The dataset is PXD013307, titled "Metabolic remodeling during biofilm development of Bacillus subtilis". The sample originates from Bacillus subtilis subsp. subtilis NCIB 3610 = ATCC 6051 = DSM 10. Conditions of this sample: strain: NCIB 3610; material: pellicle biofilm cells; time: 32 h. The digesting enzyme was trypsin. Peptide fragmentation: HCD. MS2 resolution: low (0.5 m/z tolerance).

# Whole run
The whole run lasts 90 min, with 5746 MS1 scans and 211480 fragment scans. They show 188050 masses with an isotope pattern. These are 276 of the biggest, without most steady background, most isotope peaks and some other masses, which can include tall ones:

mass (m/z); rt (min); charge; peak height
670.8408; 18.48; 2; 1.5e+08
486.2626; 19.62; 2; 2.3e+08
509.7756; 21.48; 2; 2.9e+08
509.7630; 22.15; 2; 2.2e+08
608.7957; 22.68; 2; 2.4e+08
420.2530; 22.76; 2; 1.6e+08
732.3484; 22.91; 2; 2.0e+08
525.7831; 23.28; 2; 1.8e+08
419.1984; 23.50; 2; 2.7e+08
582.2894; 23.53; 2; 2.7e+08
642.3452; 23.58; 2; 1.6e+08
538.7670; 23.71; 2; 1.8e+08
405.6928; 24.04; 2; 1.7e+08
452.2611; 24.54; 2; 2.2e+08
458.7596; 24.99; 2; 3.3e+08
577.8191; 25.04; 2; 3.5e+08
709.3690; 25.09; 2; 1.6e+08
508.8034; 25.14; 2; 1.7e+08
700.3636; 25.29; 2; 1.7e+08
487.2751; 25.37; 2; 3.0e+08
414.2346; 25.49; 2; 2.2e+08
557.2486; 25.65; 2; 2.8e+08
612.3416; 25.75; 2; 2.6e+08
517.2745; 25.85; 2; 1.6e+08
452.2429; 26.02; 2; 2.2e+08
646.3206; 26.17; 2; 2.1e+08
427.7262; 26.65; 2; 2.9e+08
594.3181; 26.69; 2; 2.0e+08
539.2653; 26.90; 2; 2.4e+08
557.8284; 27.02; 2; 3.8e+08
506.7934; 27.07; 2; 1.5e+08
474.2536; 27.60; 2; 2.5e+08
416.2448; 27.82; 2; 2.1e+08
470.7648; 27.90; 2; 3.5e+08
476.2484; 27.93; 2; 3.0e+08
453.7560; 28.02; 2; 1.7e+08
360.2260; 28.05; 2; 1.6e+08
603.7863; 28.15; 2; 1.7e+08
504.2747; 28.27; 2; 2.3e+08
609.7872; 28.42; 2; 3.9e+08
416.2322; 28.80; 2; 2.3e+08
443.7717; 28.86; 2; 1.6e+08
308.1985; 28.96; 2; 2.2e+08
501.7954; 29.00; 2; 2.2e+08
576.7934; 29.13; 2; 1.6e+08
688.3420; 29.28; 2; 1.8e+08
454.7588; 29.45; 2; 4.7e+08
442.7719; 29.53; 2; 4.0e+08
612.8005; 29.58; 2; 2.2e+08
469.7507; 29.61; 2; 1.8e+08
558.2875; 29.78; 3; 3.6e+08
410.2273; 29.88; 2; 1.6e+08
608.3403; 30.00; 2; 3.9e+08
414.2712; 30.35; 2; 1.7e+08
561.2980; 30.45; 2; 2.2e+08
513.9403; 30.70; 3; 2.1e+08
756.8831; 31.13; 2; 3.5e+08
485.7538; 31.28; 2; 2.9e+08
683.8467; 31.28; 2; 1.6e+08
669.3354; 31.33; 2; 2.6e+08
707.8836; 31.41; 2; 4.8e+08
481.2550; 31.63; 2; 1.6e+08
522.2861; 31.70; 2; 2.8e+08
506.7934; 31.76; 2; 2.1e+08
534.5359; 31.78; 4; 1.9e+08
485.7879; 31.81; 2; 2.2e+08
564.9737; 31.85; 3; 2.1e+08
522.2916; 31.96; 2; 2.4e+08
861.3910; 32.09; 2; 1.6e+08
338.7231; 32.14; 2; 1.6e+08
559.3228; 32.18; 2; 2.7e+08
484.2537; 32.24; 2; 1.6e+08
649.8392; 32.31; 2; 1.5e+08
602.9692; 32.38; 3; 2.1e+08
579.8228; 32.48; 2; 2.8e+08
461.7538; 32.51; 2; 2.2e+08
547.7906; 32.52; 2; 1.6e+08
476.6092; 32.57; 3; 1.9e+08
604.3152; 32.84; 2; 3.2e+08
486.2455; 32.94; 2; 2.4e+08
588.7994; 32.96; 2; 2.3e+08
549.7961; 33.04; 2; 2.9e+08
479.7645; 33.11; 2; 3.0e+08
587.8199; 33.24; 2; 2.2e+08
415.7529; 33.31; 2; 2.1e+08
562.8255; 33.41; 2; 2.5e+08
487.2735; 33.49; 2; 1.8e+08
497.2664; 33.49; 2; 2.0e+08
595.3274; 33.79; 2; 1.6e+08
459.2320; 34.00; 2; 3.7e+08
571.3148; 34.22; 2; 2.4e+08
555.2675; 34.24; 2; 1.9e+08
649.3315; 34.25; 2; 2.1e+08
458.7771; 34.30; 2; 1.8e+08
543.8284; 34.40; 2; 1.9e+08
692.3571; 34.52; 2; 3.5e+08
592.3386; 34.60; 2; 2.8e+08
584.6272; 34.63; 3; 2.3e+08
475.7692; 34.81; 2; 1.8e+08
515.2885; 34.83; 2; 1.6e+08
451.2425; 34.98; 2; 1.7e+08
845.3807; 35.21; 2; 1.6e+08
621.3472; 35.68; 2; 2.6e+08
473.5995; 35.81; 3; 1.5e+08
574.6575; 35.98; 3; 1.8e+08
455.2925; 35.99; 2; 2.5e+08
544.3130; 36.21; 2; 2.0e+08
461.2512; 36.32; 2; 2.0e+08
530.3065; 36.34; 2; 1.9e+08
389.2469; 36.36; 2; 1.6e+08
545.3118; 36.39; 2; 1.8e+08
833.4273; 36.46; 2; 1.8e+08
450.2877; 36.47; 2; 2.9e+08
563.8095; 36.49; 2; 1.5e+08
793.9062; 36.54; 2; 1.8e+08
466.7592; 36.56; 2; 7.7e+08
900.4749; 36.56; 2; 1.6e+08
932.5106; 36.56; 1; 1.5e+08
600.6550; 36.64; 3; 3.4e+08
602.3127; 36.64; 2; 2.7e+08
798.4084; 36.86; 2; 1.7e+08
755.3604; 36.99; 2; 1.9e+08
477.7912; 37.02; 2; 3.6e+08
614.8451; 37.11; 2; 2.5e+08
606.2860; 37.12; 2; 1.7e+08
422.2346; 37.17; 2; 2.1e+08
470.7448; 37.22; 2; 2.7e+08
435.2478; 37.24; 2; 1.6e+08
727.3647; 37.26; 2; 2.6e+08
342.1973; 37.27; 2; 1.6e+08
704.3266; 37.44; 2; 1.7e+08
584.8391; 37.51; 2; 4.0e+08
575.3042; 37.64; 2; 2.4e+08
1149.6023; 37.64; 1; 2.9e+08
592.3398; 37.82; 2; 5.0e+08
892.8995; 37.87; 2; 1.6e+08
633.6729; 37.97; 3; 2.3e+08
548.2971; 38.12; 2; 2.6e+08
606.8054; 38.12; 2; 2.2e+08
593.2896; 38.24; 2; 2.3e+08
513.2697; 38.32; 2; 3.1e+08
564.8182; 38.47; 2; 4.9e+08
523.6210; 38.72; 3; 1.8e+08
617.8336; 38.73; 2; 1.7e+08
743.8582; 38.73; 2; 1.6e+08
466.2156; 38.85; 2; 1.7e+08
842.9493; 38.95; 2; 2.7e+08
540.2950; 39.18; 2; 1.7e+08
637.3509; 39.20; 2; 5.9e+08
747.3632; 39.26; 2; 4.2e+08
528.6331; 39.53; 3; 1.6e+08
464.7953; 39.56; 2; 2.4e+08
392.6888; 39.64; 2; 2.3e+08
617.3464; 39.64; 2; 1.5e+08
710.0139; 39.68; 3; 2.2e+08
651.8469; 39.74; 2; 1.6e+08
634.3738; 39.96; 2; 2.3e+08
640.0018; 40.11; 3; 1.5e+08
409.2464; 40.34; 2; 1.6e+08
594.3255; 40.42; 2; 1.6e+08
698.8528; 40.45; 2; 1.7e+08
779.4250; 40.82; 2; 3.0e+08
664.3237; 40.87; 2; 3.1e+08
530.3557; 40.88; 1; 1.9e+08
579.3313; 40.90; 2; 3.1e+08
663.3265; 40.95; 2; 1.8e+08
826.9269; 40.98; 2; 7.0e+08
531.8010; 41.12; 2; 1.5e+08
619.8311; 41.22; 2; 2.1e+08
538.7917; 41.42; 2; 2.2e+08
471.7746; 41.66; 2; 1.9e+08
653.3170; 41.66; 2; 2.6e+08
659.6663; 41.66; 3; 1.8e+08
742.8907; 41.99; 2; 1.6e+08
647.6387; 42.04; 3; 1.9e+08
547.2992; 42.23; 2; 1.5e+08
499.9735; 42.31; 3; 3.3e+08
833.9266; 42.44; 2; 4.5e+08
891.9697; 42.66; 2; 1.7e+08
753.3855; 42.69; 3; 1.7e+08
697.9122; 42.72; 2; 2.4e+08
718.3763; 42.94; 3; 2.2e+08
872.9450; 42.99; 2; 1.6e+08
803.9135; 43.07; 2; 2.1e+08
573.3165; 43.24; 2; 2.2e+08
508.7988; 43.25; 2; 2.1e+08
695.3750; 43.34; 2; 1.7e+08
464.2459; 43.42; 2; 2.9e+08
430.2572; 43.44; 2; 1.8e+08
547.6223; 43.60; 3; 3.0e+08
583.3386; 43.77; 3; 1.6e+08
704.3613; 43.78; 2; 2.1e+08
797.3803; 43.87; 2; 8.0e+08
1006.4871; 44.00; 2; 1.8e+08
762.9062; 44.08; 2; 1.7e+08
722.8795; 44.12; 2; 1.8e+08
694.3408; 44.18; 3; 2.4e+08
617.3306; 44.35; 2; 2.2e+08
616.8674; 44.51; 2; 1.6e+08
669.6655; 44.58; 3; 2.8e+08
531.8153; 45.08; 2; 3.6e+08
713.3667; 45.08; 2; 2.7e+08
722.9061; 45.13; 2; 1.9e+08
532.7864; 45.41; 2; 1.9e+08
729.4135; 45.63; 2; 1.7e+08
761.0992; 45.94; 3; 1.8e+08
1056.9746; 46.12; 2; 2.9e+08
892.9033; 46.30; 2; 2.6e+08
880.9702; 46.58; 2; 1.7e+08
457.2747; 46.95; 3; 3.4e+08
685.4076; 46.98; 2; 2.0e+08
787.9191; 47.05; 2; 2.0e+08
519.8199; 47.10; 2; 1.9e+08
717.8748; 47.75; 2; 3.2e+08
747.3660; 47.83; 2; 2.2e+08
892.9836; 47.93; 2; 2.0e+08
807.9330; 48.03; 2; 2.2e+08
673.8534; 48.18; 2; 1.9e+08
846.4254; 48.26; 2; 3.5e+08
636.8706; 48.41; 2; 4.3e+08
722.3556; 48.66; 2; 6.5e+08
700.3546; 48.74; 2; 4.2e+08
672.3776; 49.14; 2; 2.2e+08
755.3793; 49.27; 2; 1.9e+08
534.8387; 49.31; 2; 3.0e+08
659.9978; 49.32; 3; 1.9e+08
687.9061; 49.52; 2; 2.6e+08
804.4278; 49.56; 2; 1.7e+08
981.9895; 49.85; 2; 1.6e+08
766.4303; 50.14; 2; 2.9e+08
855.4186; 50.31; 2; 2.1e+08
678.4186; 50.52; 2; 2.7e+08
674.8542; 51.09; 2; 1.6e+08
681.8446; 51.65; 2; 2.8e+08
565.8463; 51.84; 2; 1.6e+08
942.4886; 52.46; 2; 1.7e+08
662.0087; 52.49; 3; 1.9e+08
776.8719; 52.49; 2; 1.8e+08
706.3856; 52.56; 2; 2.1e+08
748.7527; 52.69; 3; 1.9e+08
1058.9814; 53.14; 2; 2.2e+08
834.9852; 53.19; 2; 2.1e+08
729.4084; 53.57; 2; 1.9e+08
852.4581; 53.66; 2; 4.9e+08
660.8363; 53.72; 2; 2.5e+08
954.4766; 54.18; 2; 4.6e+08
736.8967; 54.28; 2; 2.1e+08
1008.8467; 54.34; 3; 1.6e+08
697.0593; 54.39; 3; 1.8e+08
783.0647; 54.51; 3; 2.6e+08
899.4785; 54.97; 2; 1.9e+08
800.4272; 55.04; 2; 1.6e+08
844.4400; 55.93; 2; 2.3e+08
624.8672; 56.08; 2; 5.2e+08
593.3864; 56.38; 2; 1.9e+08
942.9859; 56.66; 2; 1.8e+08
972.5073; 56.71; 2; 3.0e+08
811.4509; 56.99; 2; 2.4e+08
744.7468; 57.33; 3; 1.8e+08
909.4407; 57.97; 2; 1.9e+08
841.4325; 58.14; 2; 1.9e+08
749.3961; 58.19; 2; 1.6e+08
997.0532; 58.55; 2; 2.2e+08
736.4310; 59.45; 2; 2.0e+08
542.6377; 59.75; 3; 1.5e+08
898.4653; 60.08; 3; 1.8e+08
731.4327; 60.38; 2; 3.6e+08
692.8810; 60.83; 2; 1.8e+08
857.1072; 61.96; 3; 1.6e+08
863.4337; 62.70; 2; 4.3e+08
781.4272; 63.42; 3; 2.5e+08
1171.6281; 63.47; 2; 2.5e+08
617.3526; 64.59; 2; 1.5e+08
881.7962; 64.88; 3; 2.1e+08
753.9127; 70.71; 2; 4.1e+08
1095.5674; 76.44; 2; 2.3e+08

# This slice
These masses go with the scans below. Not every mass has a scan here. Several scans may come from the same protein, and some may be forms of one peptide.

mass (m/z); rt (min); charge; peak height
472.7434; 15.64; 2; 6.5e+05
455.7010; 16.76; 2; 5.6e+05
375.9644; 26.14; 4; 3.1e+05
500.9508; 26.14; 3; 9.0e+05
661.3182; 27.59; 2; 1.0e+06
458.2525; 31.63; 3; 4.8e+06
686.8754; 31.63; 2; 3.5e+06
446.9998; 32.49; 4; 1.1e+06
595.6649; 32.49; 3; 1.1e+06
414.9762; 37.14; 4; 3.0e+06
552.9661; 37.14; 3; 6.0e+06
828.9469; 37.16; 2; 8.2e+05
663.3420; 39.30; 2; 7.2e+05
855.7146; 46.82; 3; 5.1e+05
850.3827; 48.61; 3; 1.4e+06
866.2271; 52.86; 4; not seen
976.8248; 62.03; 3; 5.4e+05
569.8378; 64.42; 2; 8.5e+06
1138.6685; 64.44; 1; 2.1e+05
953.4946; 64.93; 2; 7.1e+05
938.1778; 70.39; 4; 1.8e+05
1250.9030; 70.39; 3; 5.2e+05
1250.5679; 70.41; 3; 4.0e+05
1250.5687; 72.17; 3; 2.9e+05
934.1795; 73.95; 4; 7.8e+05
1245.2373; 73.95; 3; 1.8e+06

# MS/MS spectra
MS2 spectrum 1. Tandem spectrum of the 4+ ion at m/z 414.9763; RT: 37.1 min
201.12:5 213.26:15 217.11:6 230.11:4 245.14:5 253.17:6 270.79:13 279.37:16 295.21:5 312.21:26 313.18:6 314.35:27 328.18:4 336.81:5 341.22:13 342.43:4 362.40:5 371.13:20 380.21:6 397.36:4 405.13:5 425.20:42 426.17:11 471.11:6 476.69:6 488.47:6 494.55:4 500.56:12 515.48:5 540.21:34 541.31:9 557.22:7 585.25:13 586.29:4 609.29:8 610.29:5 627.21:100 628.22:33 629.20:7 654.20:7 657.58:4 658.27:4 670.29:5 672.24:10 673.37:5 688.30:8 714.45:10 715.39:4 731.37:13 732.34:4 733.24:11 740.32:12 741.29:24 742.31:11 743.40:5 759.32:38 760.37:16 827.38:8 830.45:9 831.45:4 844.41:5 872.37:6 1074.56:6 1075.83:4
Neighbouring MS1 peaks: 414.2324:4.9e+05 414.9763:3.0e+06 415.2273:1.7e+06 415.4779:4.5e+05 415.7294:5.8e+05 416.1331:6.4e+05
Identified fragments: 312.21 -> y2 +HR | 425.20 -> y3 +L | 213.26 -> y3^2 | 540.21 -> y4 +D | 627.21 -> y5 +S | 314.35 -> y5^2 | 740.32 -> y6 +L | 371.13 -> y6^2 | 827.38 -> y7 +S | 714.45 -> y12^2 | 500.56 -> y13^3 +A | 230.11 -> b3 +SAA | 830.45 -> b8 | 609.29 -> y5-H2O | 426.17 -> y3 iso1 | 541.31 -> y4 iso1 | 628.22 -> y5 iso1 | 831.45 -> b8 iso1
Top hit: SAALRPFSSLSDLHR 99%

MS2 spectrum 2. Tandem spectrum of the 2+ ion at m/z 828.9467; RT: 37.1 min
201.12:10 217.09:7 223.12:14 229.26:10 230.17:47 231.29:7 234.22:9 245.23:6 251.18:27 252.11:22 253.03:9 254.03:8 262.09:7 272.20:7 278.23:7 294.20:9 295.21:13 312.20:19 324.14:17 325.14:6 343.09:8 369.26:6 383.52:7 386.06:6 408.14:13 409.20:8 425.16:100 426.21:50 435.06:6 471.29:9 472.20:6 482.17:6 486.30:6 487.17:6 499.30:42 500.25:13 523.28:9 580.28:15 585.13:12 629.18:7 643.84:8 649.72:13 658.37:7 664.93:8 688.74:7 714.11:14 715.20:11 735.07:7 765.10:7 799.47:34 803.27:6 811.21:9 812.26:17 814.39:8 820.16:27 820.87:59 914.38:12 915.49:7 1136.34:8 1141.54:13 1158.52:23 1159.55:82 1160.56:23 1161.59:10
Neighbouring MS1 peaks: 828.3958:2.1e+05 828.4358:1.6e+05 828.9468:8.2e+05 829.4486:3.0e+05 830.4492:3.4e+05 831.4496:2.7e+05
The same neutral mass as scan 1, at another charge and at about the same time. Recurring here: scan 1's b3, y2 and y3.
Identified fragments: 312.20 -> y2 +HR | 425.16 -> y3 +L | 914.38 -> y8 | 1158.52 -> y10 +PF | 230.17 -> b3 +SAA | 343.09 -> b4 +L | 499.30 -> b5 +R | 294.20 -> y2-H2O | 295.21 -> y2-NH3 | 408.14 -> y3-NH3 | 523.28 -> y4-NH3 | 1141.54 -> y10-NH3 | 482.17 -> b5-NH3 | 471.29 -> a5 | 820.16 -> precursor-H2O^2 | 820.87 -> precursor-NH3^2 | 500.25 -> b5 iso1 | 915.49 -> y8 iso1
Top hit: SAALRPFSSLSDLHR 90%

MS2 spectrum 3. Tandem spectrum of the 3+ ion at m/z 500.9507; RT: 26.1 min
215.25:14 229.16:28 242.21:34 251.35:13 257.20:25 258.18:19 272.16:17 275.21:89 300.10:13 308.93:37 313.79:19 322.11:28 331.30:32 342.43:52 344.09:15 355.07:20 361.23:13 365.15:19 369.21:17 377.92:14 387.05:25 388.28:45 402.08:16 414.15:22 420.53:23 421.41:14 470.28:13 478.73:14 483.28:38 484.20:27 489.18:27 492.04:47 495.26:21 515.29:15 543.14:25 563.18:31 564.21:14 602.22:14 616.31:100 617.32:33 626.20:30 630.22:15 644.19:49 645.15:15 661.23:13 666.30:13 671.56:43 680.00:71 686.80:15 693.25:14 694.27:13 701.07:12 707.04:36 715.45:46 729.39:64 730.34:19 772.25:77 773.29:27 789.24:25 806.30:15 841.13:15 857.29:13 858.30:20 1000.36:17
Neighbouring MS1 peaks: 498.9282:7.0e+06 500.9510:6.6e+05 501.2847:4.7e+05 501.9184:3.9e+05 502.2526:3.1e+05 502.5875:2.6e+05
Identified fragments: 275.21 -> y2 +KK | 388.28 -> y3 +I | 251.35 -> y4^2 +L | 616.31 -> y5 +D | 729.39 -> y6 +L | 365.15 -> y6^2 | 680.00 -> y11^2 | 715.45 -> y12^2 +A | 414.15 -> b4 | 543.14 -> b5 +E | 272.16 -> b5^2 | 644.19 -> b6 +T | 772.25 -> b7 +Q | 1000.36 -> b9 +LD | 483.28 -> y4-H2O | 626.20 -> b6-H2O | 617.32 -> y5 iso1 | 645.15 -> b6 iso1 | 730.34 -> y6 iso1 | 773.29 -> b7 iso1
Top hit: AADRETQLDLIKK 99%

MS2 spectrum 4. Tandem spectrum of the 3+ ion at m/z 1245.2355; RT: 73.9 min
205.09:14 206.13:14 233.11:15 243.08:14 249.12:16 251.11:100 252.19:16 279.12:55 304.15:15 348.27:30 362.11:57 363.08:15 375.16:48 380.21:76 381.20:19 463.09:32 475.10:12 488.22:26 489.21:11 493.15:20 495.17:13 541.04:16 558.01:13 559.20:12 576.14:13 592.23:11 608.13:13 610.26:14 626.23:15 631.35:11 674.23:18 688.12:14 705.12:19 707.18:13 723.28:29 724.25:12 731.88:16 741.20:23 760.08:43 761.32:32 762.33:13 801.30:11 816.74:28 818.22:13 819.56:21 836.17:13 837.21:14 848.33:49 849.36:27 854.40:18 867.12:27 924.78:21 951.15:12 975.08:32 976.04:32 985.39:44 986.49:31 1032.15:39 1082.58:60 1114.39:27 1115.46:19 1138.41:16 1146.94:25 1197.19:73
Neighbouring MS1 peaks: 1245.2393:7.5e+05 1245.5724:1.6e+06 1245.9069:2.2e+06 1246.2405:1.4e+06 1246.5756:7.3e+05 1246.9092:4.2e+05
Identified fragments: 304.15 -> y2 +ER | 375.16 -> y3 +A | 488.22 -> y4 +I | 674.23 -> y5 +W | 761.32 -> y6 +S | 848.33 -> y7 +S | 985.39 -> y8 +H | 1114.39 -> y9 +E | 631.35 -> y10^2 +F | 760.08 -> y13^2 +GSI | 867.12 -> y15^2 +TL | 975.08 -> y17^2 +TD | 279.12 -> b2 +MF | 380.21 -> b3 +T | 626.23 -> b5 +MD | 741.20 -> b6 +D | 854.40 -> b7 +L | 362.11 -> b3-H2O | 608.13 -> b5-H2O | 723.28 -> b6-H2O | 251.11 -> a2 | 493.15 -> b4-H2O or y8^2 | 688.12 -> y18^3 or y11^2 | 363.08 -> b3-H2O iso1 | 381.20 -> b3 iso1 | 489.21 -> y4 iso1 | 724.25 -> b6-H2O iso1 | 762.33 -> y6 iso1 | 849.36 -> y7 iso1 | 986.49 -> y8 iso1 | 1115.46 -> y9 iso1
Top hit: MFTMDDLNQMDTQTLTDTLGSIFEHSSWIAER 99%

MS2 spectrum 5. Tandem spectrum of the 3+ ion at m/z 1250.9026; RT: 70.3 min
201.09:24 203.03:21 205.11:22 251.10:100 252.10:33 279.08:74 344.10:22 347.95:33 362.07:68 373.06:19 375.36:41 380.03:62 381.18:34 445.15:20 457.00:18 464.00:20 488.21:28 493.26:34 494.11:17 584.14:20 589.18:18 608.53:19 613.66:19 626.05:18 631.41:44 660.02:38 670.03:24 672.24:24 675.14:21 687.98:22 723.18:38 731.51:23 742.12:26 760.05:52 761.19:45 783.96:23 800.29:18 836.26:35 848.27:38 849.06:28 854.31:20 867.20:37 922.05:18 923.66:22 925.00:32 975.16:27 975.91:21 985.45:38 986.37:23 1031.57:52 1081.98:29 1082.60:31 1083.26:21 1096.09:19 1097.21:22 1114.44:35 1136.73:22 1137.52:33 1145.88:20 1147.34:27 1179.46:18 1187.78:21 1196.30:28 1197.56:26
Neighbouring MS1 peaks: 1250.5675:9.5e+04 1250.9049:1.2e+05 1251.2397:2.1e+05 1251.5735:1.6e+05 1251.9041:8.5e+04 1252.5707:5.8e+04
Identified fragments: 375.36 -> y3 +AER | 488.21 -> y4 +I | 848.27 -> y7 +SSW | 985.45 -> y8 +H | 1114.44 -> y9 +E | 631.41 -> y10^2 +F | 731.51 -> y12^2 +SI | 760.05 -> y13^2 +G | 975.16 -> y17^2 | 1031.57 -> y18^2 +L | 1081.98 -> y19^2 +T | 1145.88 -> y20^2 +Q | 279.08 -> b2 +MF | 380.03 -> b3 +T | 626.05 -> b5 +MD | 854.31 -> b7 +DL | 723.18 -> b6-H2O | 1179.46 -> b21-H2O^2 | 251.10 -> a2 | 493.26 -> y8^2 or b4-H2O | 687.98 -> y11^2 or y18^3 | 836.26 -> b7-H2O or y22^3 | 986.37 -> y8 iso1
Top hit: MFTMDDLNQM(+15.99)DTQTLTDTLGSIFEHSSWIAER at M+1 95%

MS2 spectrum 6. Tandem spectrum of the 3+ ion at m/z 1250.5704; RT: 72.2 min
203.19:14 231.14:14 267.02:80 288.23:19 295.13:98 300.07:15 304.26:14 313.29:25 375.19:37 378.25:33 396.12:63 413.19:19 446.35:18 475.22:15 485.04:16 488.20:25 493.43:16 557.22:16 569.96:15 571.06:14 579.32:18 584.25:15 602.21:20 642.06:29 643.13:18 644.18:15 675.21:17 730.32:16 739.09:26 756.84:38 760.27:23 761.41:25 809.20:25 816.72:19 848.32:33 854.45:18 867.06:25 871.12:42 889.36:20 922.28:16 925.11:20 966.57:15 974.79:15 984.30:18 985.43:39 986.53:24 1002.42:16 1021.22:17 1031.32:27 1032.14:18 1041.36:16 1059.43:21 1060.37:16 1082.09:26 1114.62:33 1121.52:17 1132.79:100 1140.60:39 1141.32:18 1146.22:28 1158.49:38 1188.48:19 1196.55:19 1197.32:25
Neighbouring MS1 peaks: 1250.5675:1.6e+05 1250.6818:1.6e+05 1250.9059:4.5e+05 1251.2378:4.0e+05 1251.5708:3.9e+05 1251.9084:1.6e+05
Compared with scan 4, this peptide measures about 16.00 Da heavier. Shared peaks include scan 4's y3, y4, y6, y7, y8, y9, y15^2 and y17^2. Moved by the same mass: that scan's b2 to 295.13, b3 to 396.12, b5 to 642.06.
Identified fragments: 304.26 -> y2 +ER | 375.19 -> y3 +A | 488.20 -> y4 +I | 761.41 -> y6 +SW | 848.32 -> y7 +S | 985.43 -> y8 +H | 493.43 -> y8^2 | 1114.62 -> y9 +E | 867.06 -> y15^2 | 974.79 -> y17^2 +TD | 1082.09 -> y19^2 +TL | 1146.22 -> y20^2 +Q | 1196.55 -> y21^2 +T | 295.13 -> b2 +M(+15.99)F | 396.12 -> b3 +T | 642.06 -> b5 +MD | 984.30 -> b8 +DLN | 1188.48 -> b21^2 | 267.02 -> a2 | 986.53 -> y8 iso1
Top hit: M(+15.99)FTMDDLNQMDTQTLTDTLGSIFEHSSWIAER 99%

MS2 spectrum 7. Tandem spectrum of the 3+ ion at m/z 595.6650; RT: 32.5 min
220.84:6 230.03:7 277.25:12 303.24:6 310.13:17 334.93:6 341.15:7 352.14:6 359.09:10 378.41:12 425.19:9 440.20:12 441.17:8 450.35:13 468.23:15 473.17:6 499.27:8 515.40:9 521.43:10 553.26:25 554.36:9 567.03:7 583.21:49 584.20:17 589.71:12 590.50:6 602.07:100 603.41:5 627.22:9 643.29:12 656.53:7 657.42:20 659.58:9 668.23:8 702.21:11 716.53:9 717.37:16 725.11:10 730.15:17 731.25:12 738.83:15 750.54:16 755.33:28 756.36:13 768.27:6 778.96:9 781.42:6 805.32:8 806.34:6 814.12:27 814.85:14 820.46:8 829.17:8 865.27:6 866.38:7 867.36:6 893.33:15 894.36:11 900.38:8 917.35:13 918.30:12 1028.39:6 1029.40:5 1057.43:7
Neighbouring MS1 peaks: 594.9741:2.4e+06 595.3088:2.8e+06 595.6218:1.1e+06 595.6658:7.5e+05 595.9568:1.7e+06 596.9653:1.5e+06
Against scan 2, the neutral mass is about 128.09 Da heavier. Shared peaks include scan 2's b3 and b5. Shifted by that mass: that scan's y2 to 440.20 (y3 here), y3 to 553.26 (y4 here).
Identified fragments: 303.24 -> y2 +RK | 440.20 -> y3 +H | 553.26 -> y4 +L | 277.25 -> y4^2 | 668.23 -> y5 +D | 755.33 -> y6 +S | 378.41 -> y6^2 | 814.12 -> y14^2 | 230.03 -> b3 +SAA | 499.27 -> b5 +LR | 917.35 -> b9 | 900.38 -> b9-NH3 | 450.35 -> b9-H2O^2 | 589.71 -> precursor-H2O^3 | 554.36 -> y4 iso1 | 756.36 -> y6 iso1
Top hit: SAALRPFSSLSDLHRK 99%

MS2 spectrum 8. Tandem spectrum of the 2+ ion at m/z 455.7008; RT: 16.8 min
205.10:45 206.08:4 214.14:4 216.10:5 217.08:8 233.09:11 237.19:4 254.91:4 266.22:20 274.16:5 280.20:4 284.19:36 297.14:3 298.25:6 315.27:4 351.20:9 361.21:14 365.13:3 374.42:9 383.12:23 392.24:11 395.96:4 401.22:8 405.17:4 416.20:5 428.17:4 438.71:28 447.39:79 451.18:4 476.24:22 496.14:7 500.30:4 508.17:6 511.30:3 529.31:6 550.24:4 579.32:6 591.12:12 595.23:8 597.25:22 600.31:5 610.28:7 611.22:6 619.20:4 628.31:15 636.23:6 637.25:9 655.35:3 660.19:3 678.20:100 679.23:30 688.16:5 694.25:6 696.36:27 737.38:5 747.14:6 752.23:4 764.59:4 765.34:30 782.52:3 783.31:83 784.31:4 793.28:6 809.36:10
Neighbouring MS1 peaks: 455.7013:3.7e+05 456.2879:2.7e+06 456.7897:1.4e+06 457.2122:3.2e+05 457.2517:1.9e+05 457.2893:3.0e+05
Identified fragments: 274.16 -> y2 +VR | 361.21 -> y3 +S | 476.24 -> y4 +D | 591.12 -> y5 +D | 678.20 -> y6 +S | 809.36 -> y7 +M | 233.09 -> b2 +TM | 550.24 -> b5 +SDD | 637.25 -> b6 +S | 660.19 -> y6-H2O | 619.20 -> b6-H2O | 205.10 -> a2 | 679.23 -> y6 iso1
Top hit: TMSDDSVR 99%

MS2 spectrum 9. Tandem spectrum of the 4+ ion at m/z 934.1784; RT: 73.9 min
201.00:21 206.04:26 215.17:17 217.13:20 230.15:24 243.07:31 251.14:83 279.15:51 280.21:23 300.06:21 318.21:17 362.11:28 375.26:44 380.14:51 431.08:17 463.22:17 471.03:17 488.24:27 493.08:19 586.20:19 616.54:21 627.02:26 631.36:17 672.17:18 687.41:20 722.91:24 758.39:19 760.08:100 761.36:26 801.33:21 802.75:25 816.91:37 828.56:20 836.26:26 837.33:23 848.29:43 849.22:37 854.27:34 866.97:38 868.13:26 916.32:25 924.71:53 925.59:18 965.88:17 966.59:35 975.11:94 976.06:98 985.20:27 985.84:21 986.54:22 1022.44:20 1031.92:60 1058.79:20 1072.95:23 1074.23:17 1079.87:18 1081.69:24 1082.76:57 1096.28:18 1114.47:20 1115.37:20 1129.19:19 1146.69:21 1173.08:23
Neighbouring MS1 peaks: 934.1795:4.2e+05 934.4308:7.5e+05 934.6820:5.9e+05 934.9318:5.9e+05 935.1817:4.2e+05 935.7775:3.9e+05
The same neutral mass as scan 4, in a different charge state and at about the same time. Shared peaks include that scan's y4, y6, y7, y9, y10^2, y13^2, y15^2 and y17^2.
Identified fragments: 375.26 -> y3 +AER | 488.24 -> y4 +I | 761.36 -> y6 +SW | 848.29 -> y7 +S | 1114.47 -> y9 +EH | 631.36 -> y10^2 +F | 760.08 -> y13^2 +GSI | 866.97 -> y15^2 +TL | 924.71 -> y16^2 +D | 975.11 -> y17^2 +T | 1031.92 -> y18^2 +L | 279.15 -> b2 +MF | 380.14 -> b3 +T | 854.27 -> b7 | 1096.28 -> b9 +NQ | 362.11 -> b3-H2O | 836.26 -> b7-H2O | 251.14 -> a2 | 493.08 -> b4-H2O or y8^2
Top hit: MFTMDDLNQMDTQTLTDTLGSIFEHSSWIAER 99%

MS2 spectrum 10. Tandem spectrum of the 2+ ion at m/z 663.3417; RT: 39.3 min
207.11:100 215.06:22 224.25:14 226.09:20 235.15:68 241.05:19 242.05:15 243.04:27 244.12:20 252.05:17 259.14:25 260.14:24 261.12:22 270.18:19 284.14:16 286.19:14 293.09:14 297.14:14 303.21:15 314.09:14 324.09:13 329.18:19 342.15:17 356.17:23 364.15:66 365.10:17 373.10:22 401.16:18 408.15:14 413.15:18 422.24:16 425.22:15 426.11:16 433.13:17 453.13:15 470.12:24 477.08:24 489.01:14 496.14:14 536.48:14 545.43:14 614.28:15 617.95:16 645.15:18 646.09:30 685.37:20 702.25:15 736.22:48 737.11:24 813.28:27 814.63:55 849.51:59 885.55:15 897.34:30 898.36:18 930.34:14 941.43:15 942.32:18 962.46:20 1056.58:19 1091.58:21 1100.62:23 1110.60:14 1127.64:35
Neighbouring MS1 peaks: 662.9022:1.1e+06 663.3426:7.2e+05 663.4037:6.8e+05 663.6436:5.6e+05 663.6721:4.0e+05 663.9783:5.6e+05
Identified fragments: 261.12 -> y2 +NK | 408.15 -> y3 +F | 736.22 -> y6 +AEQ | 849.51 -> y7 +I | 425.22 -> y7^2 | 962.46 -> y8 +I | 1091.58 -> y9 +E | 235.15 -> b2 +AY | 364.15 -> b3 +E | 207.11 -> a2 | 365.10 -> b3 iso1 | 737.11 -> y6 iso1
Top hit: AYEIIAEQFNK 99%

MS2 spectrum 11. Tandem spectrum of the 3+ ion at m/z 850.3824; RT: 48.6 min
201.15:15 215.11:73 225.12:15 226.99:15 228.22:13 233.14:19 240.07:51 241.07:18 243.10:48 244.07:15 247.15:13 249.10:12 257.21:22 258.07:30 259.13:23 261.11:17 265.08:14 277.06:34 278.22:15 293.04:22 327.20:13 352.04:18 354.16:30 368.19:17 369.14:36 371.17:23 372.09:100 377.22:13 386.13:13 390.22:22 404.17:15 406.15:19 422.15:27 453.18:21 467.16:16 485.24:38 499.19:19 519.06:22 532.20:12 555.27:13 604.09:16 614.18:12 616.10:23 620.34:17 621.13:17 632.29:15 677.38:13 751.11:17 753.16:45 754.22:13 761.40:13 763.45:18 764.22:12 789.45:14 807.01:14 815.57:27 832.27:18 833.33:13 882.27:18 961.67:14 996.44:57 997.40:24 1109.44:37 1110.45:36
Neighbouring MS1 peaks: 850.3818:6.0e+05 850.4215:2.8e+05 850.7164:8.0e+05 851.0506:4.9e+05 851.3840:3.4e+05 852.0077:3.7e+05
Identified fragments: 453.18 -> y3 +YDR | 616.10 -> y4 +Y | 753.16 -> y5 +H | 377.22 -> y5^2 | 882.27 -> y6 +E | 996.44 -> y7 +N | 1109.44 -> y8 +L | 555.27 -> y8^2 | 677.38 -> y10^2 +LM | 751.11 -> y11^2 +F | 815.57 -> y12^2 +E | 961.67 -> y14^2 +YE | 243.10 -> b2 +LE | 371.17 -> b3 +Q | 499.19 -> b4 +Q | 225.12 -> b2-H2O | 354.16 -> b3-NH3 | 215.11 -> a2 | 754.22 -> y5 iso1 | 997.40 -> y7 iso1
Top hit: LEQQEYEEFLMLNEHYYDR 99%

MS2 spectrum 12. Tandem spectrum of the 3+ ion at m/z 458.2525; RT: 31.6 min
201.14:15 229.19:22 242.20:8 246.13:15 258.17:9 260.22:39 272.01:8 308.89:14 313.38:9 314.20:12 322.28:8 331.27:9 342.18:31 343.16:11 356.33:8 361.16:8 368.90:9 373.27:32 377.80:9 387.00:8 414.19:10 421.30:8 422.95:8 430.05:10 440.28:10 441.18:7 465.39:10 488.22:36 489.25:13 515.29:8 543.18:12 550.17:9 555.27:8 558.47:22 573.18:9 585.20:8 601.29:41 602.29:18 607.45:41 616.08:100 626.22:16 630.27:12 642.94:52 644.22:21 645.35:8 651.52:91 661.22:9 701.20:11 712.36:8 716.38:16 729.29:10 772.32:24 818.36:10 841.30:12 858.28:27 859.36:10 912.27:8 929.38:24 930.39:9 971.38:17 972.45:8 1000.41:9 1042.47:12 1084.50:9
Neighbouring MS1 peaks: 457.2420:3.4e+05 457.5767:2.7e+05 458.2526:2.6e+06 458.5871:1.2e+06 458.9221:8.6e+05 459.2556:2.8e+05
Compared with scan 3, the neutral mass is about 128.09 Da lighter. Recurring here: scan 3's b4, b5, b6, b7 and b9. Shifted by that mass, divided by the ion's charge: scan 3's y3 to 260.22 (y2 here), y5 to 488.22 (y4 here), y6 to 601.29 (y5 here), y11^2 to 616.08 (y10^2 here), y12^2 to 651.52 (y11^2 here).
Identified fragments: 260.22 -> y2 +IK | 373.27 -> y3 +L | 488.22 -> y4 +D | 601.29 -> y5 +L | 558.47 -> y9^2 | 616.08 -> y10^2 +D | 651.52 -> y11^2 +A | 258.17 -> b3 +AAD | 414.19 -> b4 +R | 543.18 -> b5 +E | 644.22 -> b6 +T | 772.32 -> b7 +Q | 1000.41 -> b9 +LD | 242.20 -> y2-H2O | 712.36 -> y6-NH3 | 626.22 -> b6-H2O | 377.80 -> b7-H2O^2 | 489.25 -> y4 iso1 | 602.29 -> y5 iso1 | 645.35 -> b6 iso1
Top hit: AADRETQLDLIK 99%

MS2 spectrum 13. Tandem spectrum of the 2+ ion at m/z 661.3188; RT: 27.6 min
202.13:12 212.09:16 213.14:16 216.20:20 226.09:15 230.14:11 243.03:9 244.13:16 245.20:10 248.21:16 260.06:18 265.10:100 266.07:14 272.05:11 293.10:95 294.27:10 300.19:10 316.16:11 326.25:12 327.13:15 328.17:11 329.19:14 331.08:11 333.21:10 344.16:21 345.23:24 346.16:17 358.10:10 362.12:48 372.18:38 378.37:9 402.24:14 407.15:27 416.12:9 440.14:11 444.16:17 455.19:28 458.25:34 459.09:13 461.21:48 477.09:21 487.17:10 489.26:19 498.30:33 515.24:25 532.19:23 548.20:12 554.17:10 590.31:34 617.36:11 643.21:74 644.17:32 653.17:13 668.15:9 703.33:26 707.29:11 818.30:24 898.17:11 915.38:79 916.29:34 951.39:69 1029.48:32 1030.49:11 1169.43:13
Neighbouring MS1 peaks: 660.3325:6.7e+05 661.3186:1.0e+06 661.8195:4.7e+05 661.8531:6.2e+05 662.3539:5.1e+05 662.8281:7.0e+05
Identified fragments: 248.21 -> y2 +TK | 362.12 -> y3 +N | 461.21 -> y4 +V | 590.31 -> y5 +E | 703.33 -> y6 +I | 818.30 -> y7 +D | 915.38 -> y8 +P | 458.25 -> y8^2 | 1029.48 -> y9 +N | 515.24 -> y9^2 | 293.10 -> b2 +YE | 407.15 -> b3 +N | 230.14 -> y2-H2O | 344.16 -> y3-H2O | 444.16 -> y4-NH3 | 487.17 -> b4-NH3 | 265.10 -> a2 | 916.29 -> y8 iso1 | 1030.49 -> y9 iso1
Top hit: YENPDIEVNTK 99%

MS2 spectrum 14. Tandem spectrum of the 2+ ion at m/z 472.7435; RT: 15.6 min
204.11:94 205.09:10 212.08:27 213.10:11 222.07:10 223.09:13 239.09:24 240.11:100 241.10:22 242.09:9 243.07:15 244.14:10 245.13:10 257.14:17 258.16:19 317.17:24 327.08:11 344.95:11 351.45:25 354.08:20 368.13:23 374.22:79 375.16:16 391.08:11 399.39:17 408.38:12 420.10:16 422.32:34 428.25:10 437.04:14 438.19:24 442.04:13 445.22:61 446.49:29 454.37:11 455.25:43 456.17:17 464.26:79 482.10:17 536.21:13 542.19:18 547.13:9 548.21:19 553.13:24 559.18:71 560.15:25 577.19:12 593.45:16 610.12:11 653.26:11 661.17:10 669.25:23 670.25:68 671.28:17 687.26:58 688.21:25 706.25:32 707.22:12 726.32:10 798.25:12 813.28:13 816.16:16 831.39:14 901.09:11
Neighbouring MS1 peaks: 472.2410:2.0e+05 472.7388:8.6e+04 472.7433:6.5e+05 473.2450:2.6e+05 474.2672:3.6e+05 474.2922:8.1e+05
Identified fragments: 204.11 -> y2 +GK | 317.17 -> y3 +L | 374.22 -> y4 +G | 445.22 -> y5 +A | 223.09 -> y5^2 | 559.18 -> y6 +N | 687.26 -> y7 +Q | 408.38 -> y8^2 +Q | 258.16 -> b2 +EQ | 798.25 -> b8 | 428.25 -> y5-NH3 | 240.11 -> b2-H2O | 368.13 -> b3-H2O | 375.16 -> y4 iso1 | 560.15 -> y6 iso1 | 688.21 -> y7 iso1
Top hit: EQQNAGLGK 99%

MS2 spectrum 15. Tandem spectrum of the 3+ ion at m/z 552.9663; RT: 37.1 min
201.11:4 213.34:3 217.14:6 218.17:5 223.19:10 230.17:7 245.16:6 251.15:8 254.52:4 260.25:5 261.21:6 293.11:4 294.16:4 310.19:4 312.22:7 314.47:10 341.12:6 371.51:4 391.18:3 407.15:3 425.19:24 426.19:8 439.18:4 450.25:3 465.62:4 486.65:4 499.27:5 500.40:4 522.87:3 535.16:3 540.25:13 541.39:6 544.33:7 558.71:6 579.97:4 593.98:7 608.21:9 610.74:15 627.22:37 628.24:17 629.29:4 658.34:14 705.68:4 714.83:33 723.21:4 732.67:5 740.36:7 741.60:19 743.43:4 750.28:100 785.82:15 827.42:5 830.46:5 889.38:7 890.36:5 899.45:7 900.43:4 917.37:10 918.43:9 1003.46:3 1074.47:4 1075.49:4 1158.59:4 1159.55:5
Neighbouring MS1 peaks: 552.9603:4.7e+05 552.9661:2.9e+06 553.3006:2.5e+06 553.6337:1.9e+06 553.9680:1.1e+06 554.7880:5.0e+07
The same neutral mass as scan 1, in a different charge state and at about the same time. The peaks in common include that scan's y2, y3, y4, y5, y5^2, y6, y7 and y12^2.
Identified fragments: 312.22 -> y2 +HR | 425.19 -> y3 +L | 540.25 -> y4 +D | 627.22 -> y5 +S | 314.47 -> y5^2 | 740.36 -> y6 +L | 827.42 -> y7 +S | 1158.59 -> y10 +PFS | 579.97 -> y10^2 | 658.34 -> y11^2 +R | 714.83 -> y12^2 +L | 750.28 -> y13^2 +A | 785.82 -> y14^2 +A | 230.17 -> b3 +SAA | 499.27 -> b5 +LR | 743.43 -> b7 +PF | 830.46 -> b8 +S | 917.37 -> b9 +S | 899.45 -> b9-H2O | 608.21 -> b12-H2O^2 or b12-NH3^2 | 426.19 -> y3 iso1 | 541.39 -> y4 iso1 | 628.24 -> y5 iso1
Top hit: SAALRPFSSLSDLHR 99%

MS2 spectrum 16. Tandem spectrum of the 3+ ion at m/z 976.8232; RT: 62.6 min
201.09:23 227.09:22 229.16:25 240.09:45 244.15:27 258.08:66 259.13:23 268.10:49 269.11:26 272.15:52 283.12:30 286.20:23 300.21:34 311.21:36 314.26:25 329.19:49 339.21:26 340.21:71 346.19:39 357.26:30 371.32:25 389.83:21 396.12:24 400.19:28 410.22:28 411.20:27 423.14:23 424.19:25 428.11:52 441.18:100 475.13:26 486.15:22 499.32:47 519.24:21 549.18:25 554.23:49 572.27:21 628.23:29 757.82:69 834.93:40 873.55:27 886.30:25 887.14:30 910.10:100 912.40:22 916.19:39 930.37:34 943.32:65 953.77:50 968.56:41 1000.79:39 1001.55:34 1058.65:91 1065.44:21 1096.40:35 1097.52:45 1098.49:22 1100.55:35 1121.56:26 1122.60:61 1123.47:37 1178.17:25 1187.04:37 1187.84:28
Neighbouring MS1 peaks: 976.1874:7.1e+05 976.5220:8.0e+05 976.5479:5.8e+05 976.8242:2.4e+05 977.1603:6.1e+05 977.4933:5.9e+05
Identified fragments: 486.15 -> y4 | 886.30 -> y25^3 | 910.10 -> y26^3 +A | 201.09 -> b2 +SI | 272.15 -> b3 +A | 329.19 -> b4 +G | 628.23 -> b7 +SLV | 227.09 -> y2-NH3 | 311.21 -> b4-H2O | 244.15 -> y2 or a3
Top hit: SIAGSLVGGIQETQEMLDFAAEHGIEPK at M+1 60%

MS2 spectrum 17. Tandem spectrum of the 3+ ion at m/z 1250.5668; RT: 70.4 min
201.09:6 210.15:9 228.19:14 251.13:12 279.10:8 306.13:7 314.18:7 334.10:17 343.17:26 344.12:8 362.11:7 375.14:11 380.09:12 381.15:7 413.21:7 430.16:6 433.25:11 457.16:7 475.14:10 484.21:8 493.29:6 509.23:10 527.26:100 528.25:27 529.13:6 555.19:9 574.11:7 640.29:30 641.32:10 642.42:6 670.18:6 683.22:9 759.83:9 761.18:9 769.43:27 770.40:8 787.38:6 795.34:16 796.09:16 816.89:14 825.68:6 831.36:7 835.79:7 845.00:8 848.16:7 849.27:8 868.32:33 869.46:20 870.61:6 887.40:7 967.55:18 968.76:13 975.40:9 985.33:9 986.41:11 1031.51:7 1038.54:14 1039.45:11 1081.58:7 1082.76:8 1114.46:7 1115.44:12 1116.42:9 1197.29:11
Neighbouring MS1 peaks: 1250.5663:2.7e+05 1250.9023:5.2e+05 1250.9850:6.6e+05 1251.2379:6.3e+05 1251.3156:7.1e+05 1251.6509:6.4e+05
Same precursor as scan 6, but 2 min earlier. A modification may sit on another residue here, which would move the fragments between the two sites. Shared peaks include that scan's y3, y6, y8 and y9.
Identified fragments: 375.14 -> y3 +AER | 761.18 -> y6 +SWI | 985.33 -> y8 +HS | 1114.46 -> y9 +E | 759.83 -> y13^2 | 975.40 -> y17^2 | 1031.51 -> y18^2 +L | 279.10 -> b2 +MF | 380.09 -> b3 +T | 527.26 -> b4 +M(+15.99) | 831.36 -> y7-NH3 | 362.11 -> b3-H2O | 509.23 -> b4-H2O | 251.13 -> a2 | 528.25 -> b4 iso1
Top hit: MFTM(+15.99)DDLNQMDTQTLTDTLGSIFEHSSWIAER 75%; MFTMDDLNQM(+15.99)DTQTLTDTLGSIFEHSSWIAER 15%
Localization is not certain.

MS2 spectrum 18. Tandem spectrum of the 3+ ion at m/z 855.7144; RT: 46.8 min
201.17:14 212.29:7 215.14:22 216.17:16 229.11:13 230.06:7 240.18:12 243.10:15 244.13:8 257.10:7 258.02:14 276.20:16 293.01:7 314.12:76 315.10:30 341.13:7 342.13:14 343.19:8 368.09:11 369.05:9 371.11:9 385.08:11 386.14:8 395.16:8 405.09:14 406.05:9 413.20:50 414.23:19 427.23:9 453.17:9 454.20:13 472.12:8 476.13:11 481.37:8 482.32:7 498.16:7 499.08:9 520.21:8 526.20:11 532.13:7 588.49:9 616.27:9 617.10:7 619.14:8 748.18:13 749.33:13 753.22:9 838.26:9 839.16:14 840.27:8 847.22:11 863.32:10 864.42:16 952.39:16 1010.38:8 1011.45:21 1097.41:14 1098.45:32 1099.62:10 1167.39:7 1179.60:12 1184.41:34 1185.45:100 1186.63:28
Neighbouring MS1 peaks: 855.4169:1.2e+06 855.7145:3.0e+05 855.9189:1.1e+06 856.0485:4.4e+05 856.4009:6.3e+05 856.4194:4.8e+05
Relative to scan 11, the neutral mass is about 16.00 Da heavier. The peaks in common include that scan's b2, b3, y3, y4 and y5.
Identified fragments: 453.17 -> y3 +YDR | 616.27 -> y4 +Y | 753.22 -> y5 +H | 1098.45 -> y16^2 | 243.10 -> b2 +LE | 371.11 -> b3 +Q | 864.42 -> y6-H2O | 215.14 -> a2 | 499.08 -> b4 or y7^2
Top hit: LEQQEYEEFLM(+15.99)LNEHYYDR 90%

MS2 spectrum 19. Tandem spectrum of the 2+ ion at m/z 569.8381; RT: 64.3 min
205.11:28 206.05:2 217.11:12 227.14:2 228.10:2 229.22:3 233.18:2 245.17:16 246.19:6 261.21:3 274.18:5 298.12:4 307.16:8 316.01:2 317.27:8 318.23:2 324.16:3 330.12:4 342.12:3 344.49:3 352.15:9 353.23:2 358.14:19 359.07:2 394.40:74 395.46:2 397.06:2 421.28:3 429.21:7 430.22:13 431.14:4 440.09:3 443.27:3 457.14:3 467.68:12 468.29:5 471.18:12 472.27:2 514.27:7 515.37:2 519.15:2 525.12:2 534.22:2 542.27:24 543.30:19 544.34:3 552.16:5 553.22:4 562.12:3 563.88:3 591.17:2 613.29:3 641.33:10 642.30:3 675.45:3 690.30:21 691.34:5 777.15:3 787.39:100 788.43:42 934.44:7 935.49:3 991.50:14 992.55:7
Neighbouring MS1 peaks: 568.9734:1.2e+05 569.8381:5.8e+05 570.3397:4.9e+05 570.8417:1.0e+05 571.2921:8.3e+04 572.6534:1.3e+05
Identified fragments: 317.27 -> y3 +AVK | 430.22 -> y4 +L | 690.30 -> y6 +FI | 787.39 -> y7 +P | 394.40 -> y7^2 | 934.44 -> y8 +F | 467.68 -> y8^2 | 991.50 -> y9 +G | 205.11 -> b2 +FG | 352.15 -> b3 +F | 228.10 -> y2-H2O | 324.16 -> a3 | 421.28 -> a4 | 353.23 -> b3 iso1 | 788.43 -> y7 iso1 | 935.49 -> y8 iso1
Top hit: FGFPFILAVK 99%

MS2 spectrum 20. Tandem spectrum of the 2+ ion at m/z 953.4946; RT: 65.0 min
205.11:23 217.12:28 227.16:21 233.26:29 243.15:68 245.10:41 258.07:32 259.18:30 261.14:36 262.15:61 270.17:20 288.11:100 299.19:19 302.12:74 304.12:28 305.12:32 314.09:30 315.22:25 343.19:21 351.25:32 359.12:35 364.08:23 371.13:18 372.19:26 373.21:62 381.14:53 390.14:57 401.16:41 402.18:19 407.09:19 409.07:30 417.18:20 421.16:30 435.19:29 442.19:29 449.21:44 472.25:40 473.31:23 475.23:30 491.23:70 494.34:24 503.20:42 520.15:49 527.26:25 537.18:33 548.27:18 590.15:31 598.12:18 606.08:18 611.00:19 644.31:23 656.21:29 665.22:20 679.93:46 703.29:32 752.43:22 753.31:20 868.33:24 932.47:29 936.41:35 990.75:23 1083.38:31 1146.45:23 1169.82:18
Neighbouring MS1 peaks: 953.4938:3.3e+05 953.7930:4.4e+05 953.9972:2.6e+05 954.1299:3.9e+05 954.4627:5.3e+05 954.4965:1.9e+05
Identified fragments: 305.12 -> y3 +GTK | 491.23 -> y4 +W | 590.15 -> y5 +V | 703.29 -> y6 +L | 932.47 -> y8 +ND | 1146.45 -> y10 +TI | 679.93 -> y12^2 +PD | 288.11 -> b3 +VGM | 401.16 -> b4 +L | 548.27 -> b5 +F | 270.17 -> b3-H2O | 373.21 -> a4
Top hit: VGMLFPDTINDLVWGTK 99%

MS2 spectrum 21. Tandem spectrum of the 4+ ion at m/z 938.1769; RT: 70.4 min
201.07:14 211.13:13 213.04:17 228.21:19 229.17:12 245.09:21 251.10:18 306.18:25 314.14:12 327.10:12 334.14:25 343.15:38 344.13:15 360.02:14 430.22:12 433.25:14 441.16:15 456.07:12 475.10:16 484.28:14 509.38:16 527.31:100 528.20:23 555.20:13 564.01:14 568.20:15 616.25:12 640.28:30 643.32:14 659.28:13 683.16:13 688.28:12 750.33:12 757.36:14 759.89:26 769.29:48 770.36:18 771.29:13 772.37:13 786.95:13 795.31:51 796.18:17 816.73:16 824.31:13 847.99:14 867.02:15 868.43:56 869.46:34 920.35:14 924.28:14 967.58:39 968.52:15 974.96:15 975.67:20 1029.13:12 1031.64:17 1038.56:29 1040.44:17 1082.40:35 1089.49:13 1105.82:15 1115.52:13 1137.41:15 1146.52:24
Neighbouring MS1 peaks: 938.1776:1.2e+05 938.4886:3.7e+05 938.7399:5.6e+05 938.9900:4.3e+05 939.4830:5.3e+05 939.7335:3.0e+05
Same neutral mass as scan 6, at another charge, but 2 min earlier. A modification may sit on another residue here, which would move the fragments between the two sites. Recurring here: scan 6's y15^2, y17^2, y19^2 and y20^2.
Identified fragments: 759.89 -> y13^2 | 867.02 -> y15^2 +TL | 974.96 -> y17^2 +TD | 1031.64 -> y18^2 +L | 1082.40 -> y19^2 +T | 1146.52 -> y20^2 +Q | 527.31 -> b4 | 757.36 -> b6 +DD | 251.10 -> a2 | 688.28 -> y18^3 or y11^2 | 528.20 -> b4 iso1
Top hit: MFTM(+15.99)DDLNQMDTQTLTDTLGSIFEHSSWIAER 65%; M(+15.99)FTMDDLNQMDTQTLTDTLGSIFEHSSWIAER 15%; MFTMDDLNQM(+15.99)DTQTLTDTLGSIFEHSSWIAER 10%
Localization is not certain.

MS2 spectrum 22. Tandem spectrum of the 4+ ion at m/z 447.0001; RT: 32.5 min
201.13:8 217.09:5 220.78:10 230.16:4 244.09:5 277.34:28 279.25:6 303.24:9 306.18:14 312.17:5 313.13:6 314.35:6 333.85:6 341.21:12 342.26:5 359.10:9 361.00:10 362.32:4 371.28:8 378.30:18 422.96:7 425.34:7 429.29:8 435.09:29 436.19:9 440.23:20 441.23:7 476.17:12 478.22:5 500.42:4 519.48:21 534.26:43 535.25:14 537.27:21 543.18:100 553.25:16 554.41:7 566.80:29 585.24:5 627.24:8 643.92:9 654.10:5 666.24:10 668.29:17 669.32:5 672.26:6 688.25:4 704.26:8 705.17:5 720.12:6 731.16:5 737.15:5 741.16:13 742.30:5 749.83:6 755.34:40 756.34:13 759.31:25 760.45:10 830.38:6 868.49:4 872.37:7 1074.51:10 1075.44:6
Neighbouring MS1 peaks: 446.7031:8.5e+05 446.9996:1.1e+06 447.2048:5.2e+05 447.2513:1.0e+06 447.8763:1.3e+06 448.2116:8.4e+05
Same neutral mass as scan 7, in a different charge state and at about the same time. The peaks in common include that scan's b3, y2, y3, y4, y4^2, y5, y6 and y6^2.
Identified fragments: 303.24 -> y2 +RK | 440.23 -> y3 +H | 220.78 -> y3^2 | 553.25 -> y4 +L | 277.34 -> y4^2 | 668.29 -> y5 +D | 755.34 -> y6 +S | 378.30 -> y6^2 | 868.49 -> y7 +L | 478.22 -> y8^2 +S | 643.92 -> y11^2 +PFS | 519.48 -> y13^3 +LR | 543.18 -> y14^3 +A | 566.80 -> y15^3 +A | 230.16 -> b3 +SAA | 830.38 -> b8 | 441.23 -> y3 iso1 | 554.41 -> y4 iso1 | 669.32 -> y5 iso1 | 756.34 -> y6 iso1
Top hit: SAALRPFSSLSDLHRK 99%

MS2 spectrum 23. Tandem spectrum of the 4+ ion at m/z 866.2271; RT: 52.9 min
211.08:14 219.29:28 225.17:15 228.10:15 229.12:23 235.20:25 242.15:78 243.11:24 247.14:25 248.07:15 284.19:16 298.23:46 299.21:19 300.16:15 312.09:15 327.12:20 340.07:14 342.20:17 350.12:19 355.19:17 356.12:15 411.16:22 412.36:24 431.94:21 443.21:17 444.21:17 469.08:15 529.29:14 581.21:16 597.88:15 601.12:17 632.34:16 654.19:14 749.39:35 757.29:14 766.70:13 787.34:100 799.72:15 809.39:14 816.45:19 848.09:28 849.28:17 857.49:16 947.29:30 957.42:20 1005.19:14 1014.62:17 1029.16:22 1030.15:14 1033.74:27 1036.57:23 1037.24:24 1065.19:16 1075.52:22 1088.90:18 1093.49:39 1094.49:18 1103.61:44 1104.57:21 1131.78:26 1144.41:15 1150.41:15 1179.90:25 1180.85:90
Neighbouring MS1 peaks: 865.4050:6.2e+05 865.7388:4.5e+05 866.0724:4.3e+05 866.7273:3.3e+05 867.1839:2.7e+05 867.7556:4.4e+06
Identified fragments: -
Top hit: unassigned

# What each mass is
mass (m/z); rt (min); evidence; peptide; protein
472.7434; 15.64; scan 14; EQQNAGLGK; pucL
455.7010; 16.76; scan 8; TMSDDSVR; pucL
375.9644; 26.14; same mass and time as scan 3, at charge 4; AADRETQLDLIKK; pucL
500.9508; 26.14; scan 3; AADRETQLDLIKK; pucL
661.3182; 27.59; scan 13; YENPDIEVNTK; med
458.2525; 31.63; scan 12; AADRETQLDLIK; pucL
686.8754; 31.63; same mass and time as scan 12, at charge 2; AADRETQLDLIK; pucL
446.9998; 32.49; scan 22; SAALRPFSSLSDLHRK; pucL
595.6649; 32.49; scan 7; SAALRPFSSLSDLHRK; pucL
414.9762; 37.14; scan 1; SAALRPFSSLSDLHR; pucL
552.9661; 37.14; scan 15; SAALRPFSSLSDLHR; pucL
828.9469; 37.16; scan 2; SAALRPFSSLSDLHR; pucL
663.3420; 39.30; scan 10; AYEIIAEQFNK; med
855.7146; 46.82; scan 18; LEQQEYEEFLM(+15.99)LNEHYYDR; pucL
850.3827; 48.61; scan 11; LEQQEYEEFLMLNEHYYDR; pucL
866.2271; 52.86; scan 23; no label; -
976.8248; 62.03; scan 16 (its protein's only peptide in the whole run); SIAGSLVGGIQETQEMLDFAAEHGIEPK at M+1 (uncertain); adhA, if the peptide is right (rests on one peptide)
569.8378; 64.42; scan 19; FGFPFILAVK; pucL
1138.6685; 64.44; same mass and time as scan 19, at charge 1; FGFPFILAVK; pucL
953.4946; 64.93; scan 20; VGMLFPDTINDLVWGTK; med
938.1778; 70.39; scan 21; MFTM(+15.99)DDLNQMDTQTLTDTLGSIFEHSSWIAER (site uncertain); pucL
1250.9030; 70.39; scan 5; MFTMDDLNQM(+15.99)DTQTLTDTLGSIFEHSSWIAER at M+1; pucL
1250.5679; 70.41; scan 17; MFTM(+15.99)DDLNQMDTQTLTDTLGSIFEHSSWIAER (site uncertain); pucL
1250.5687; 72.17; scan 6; M(+15.99)FTMDDLNQMDTQTLTDTLGSIFEHSSWIAER; pucL
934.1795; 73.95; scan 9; MFTMDDLNQMDTQTLTDTLGSIFEHSSWIAER; pucL
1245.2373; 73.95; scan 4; MFTMDDLNQMDTQTLTDTLGSIFEHSSWIAER; pucL

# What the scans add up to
- Scans 1, 2, 3, 4, 5, 6, 7, 8, 9, 11, 12, 14, 15, 17, 18, 19, 21 and 22: 9 peptides of Uric acid degradation bifunctional protein PucL (pucL, O32141). These scans cover residues 1-48, 55-67 and 76-121 of its 494 residues.
- Scans 10, 13 and 20: 3 peptides of Transcriptional activator protein med (med, O32436). These scans cover residues 30-46, 172-182 and 256-266 of its 317 residues.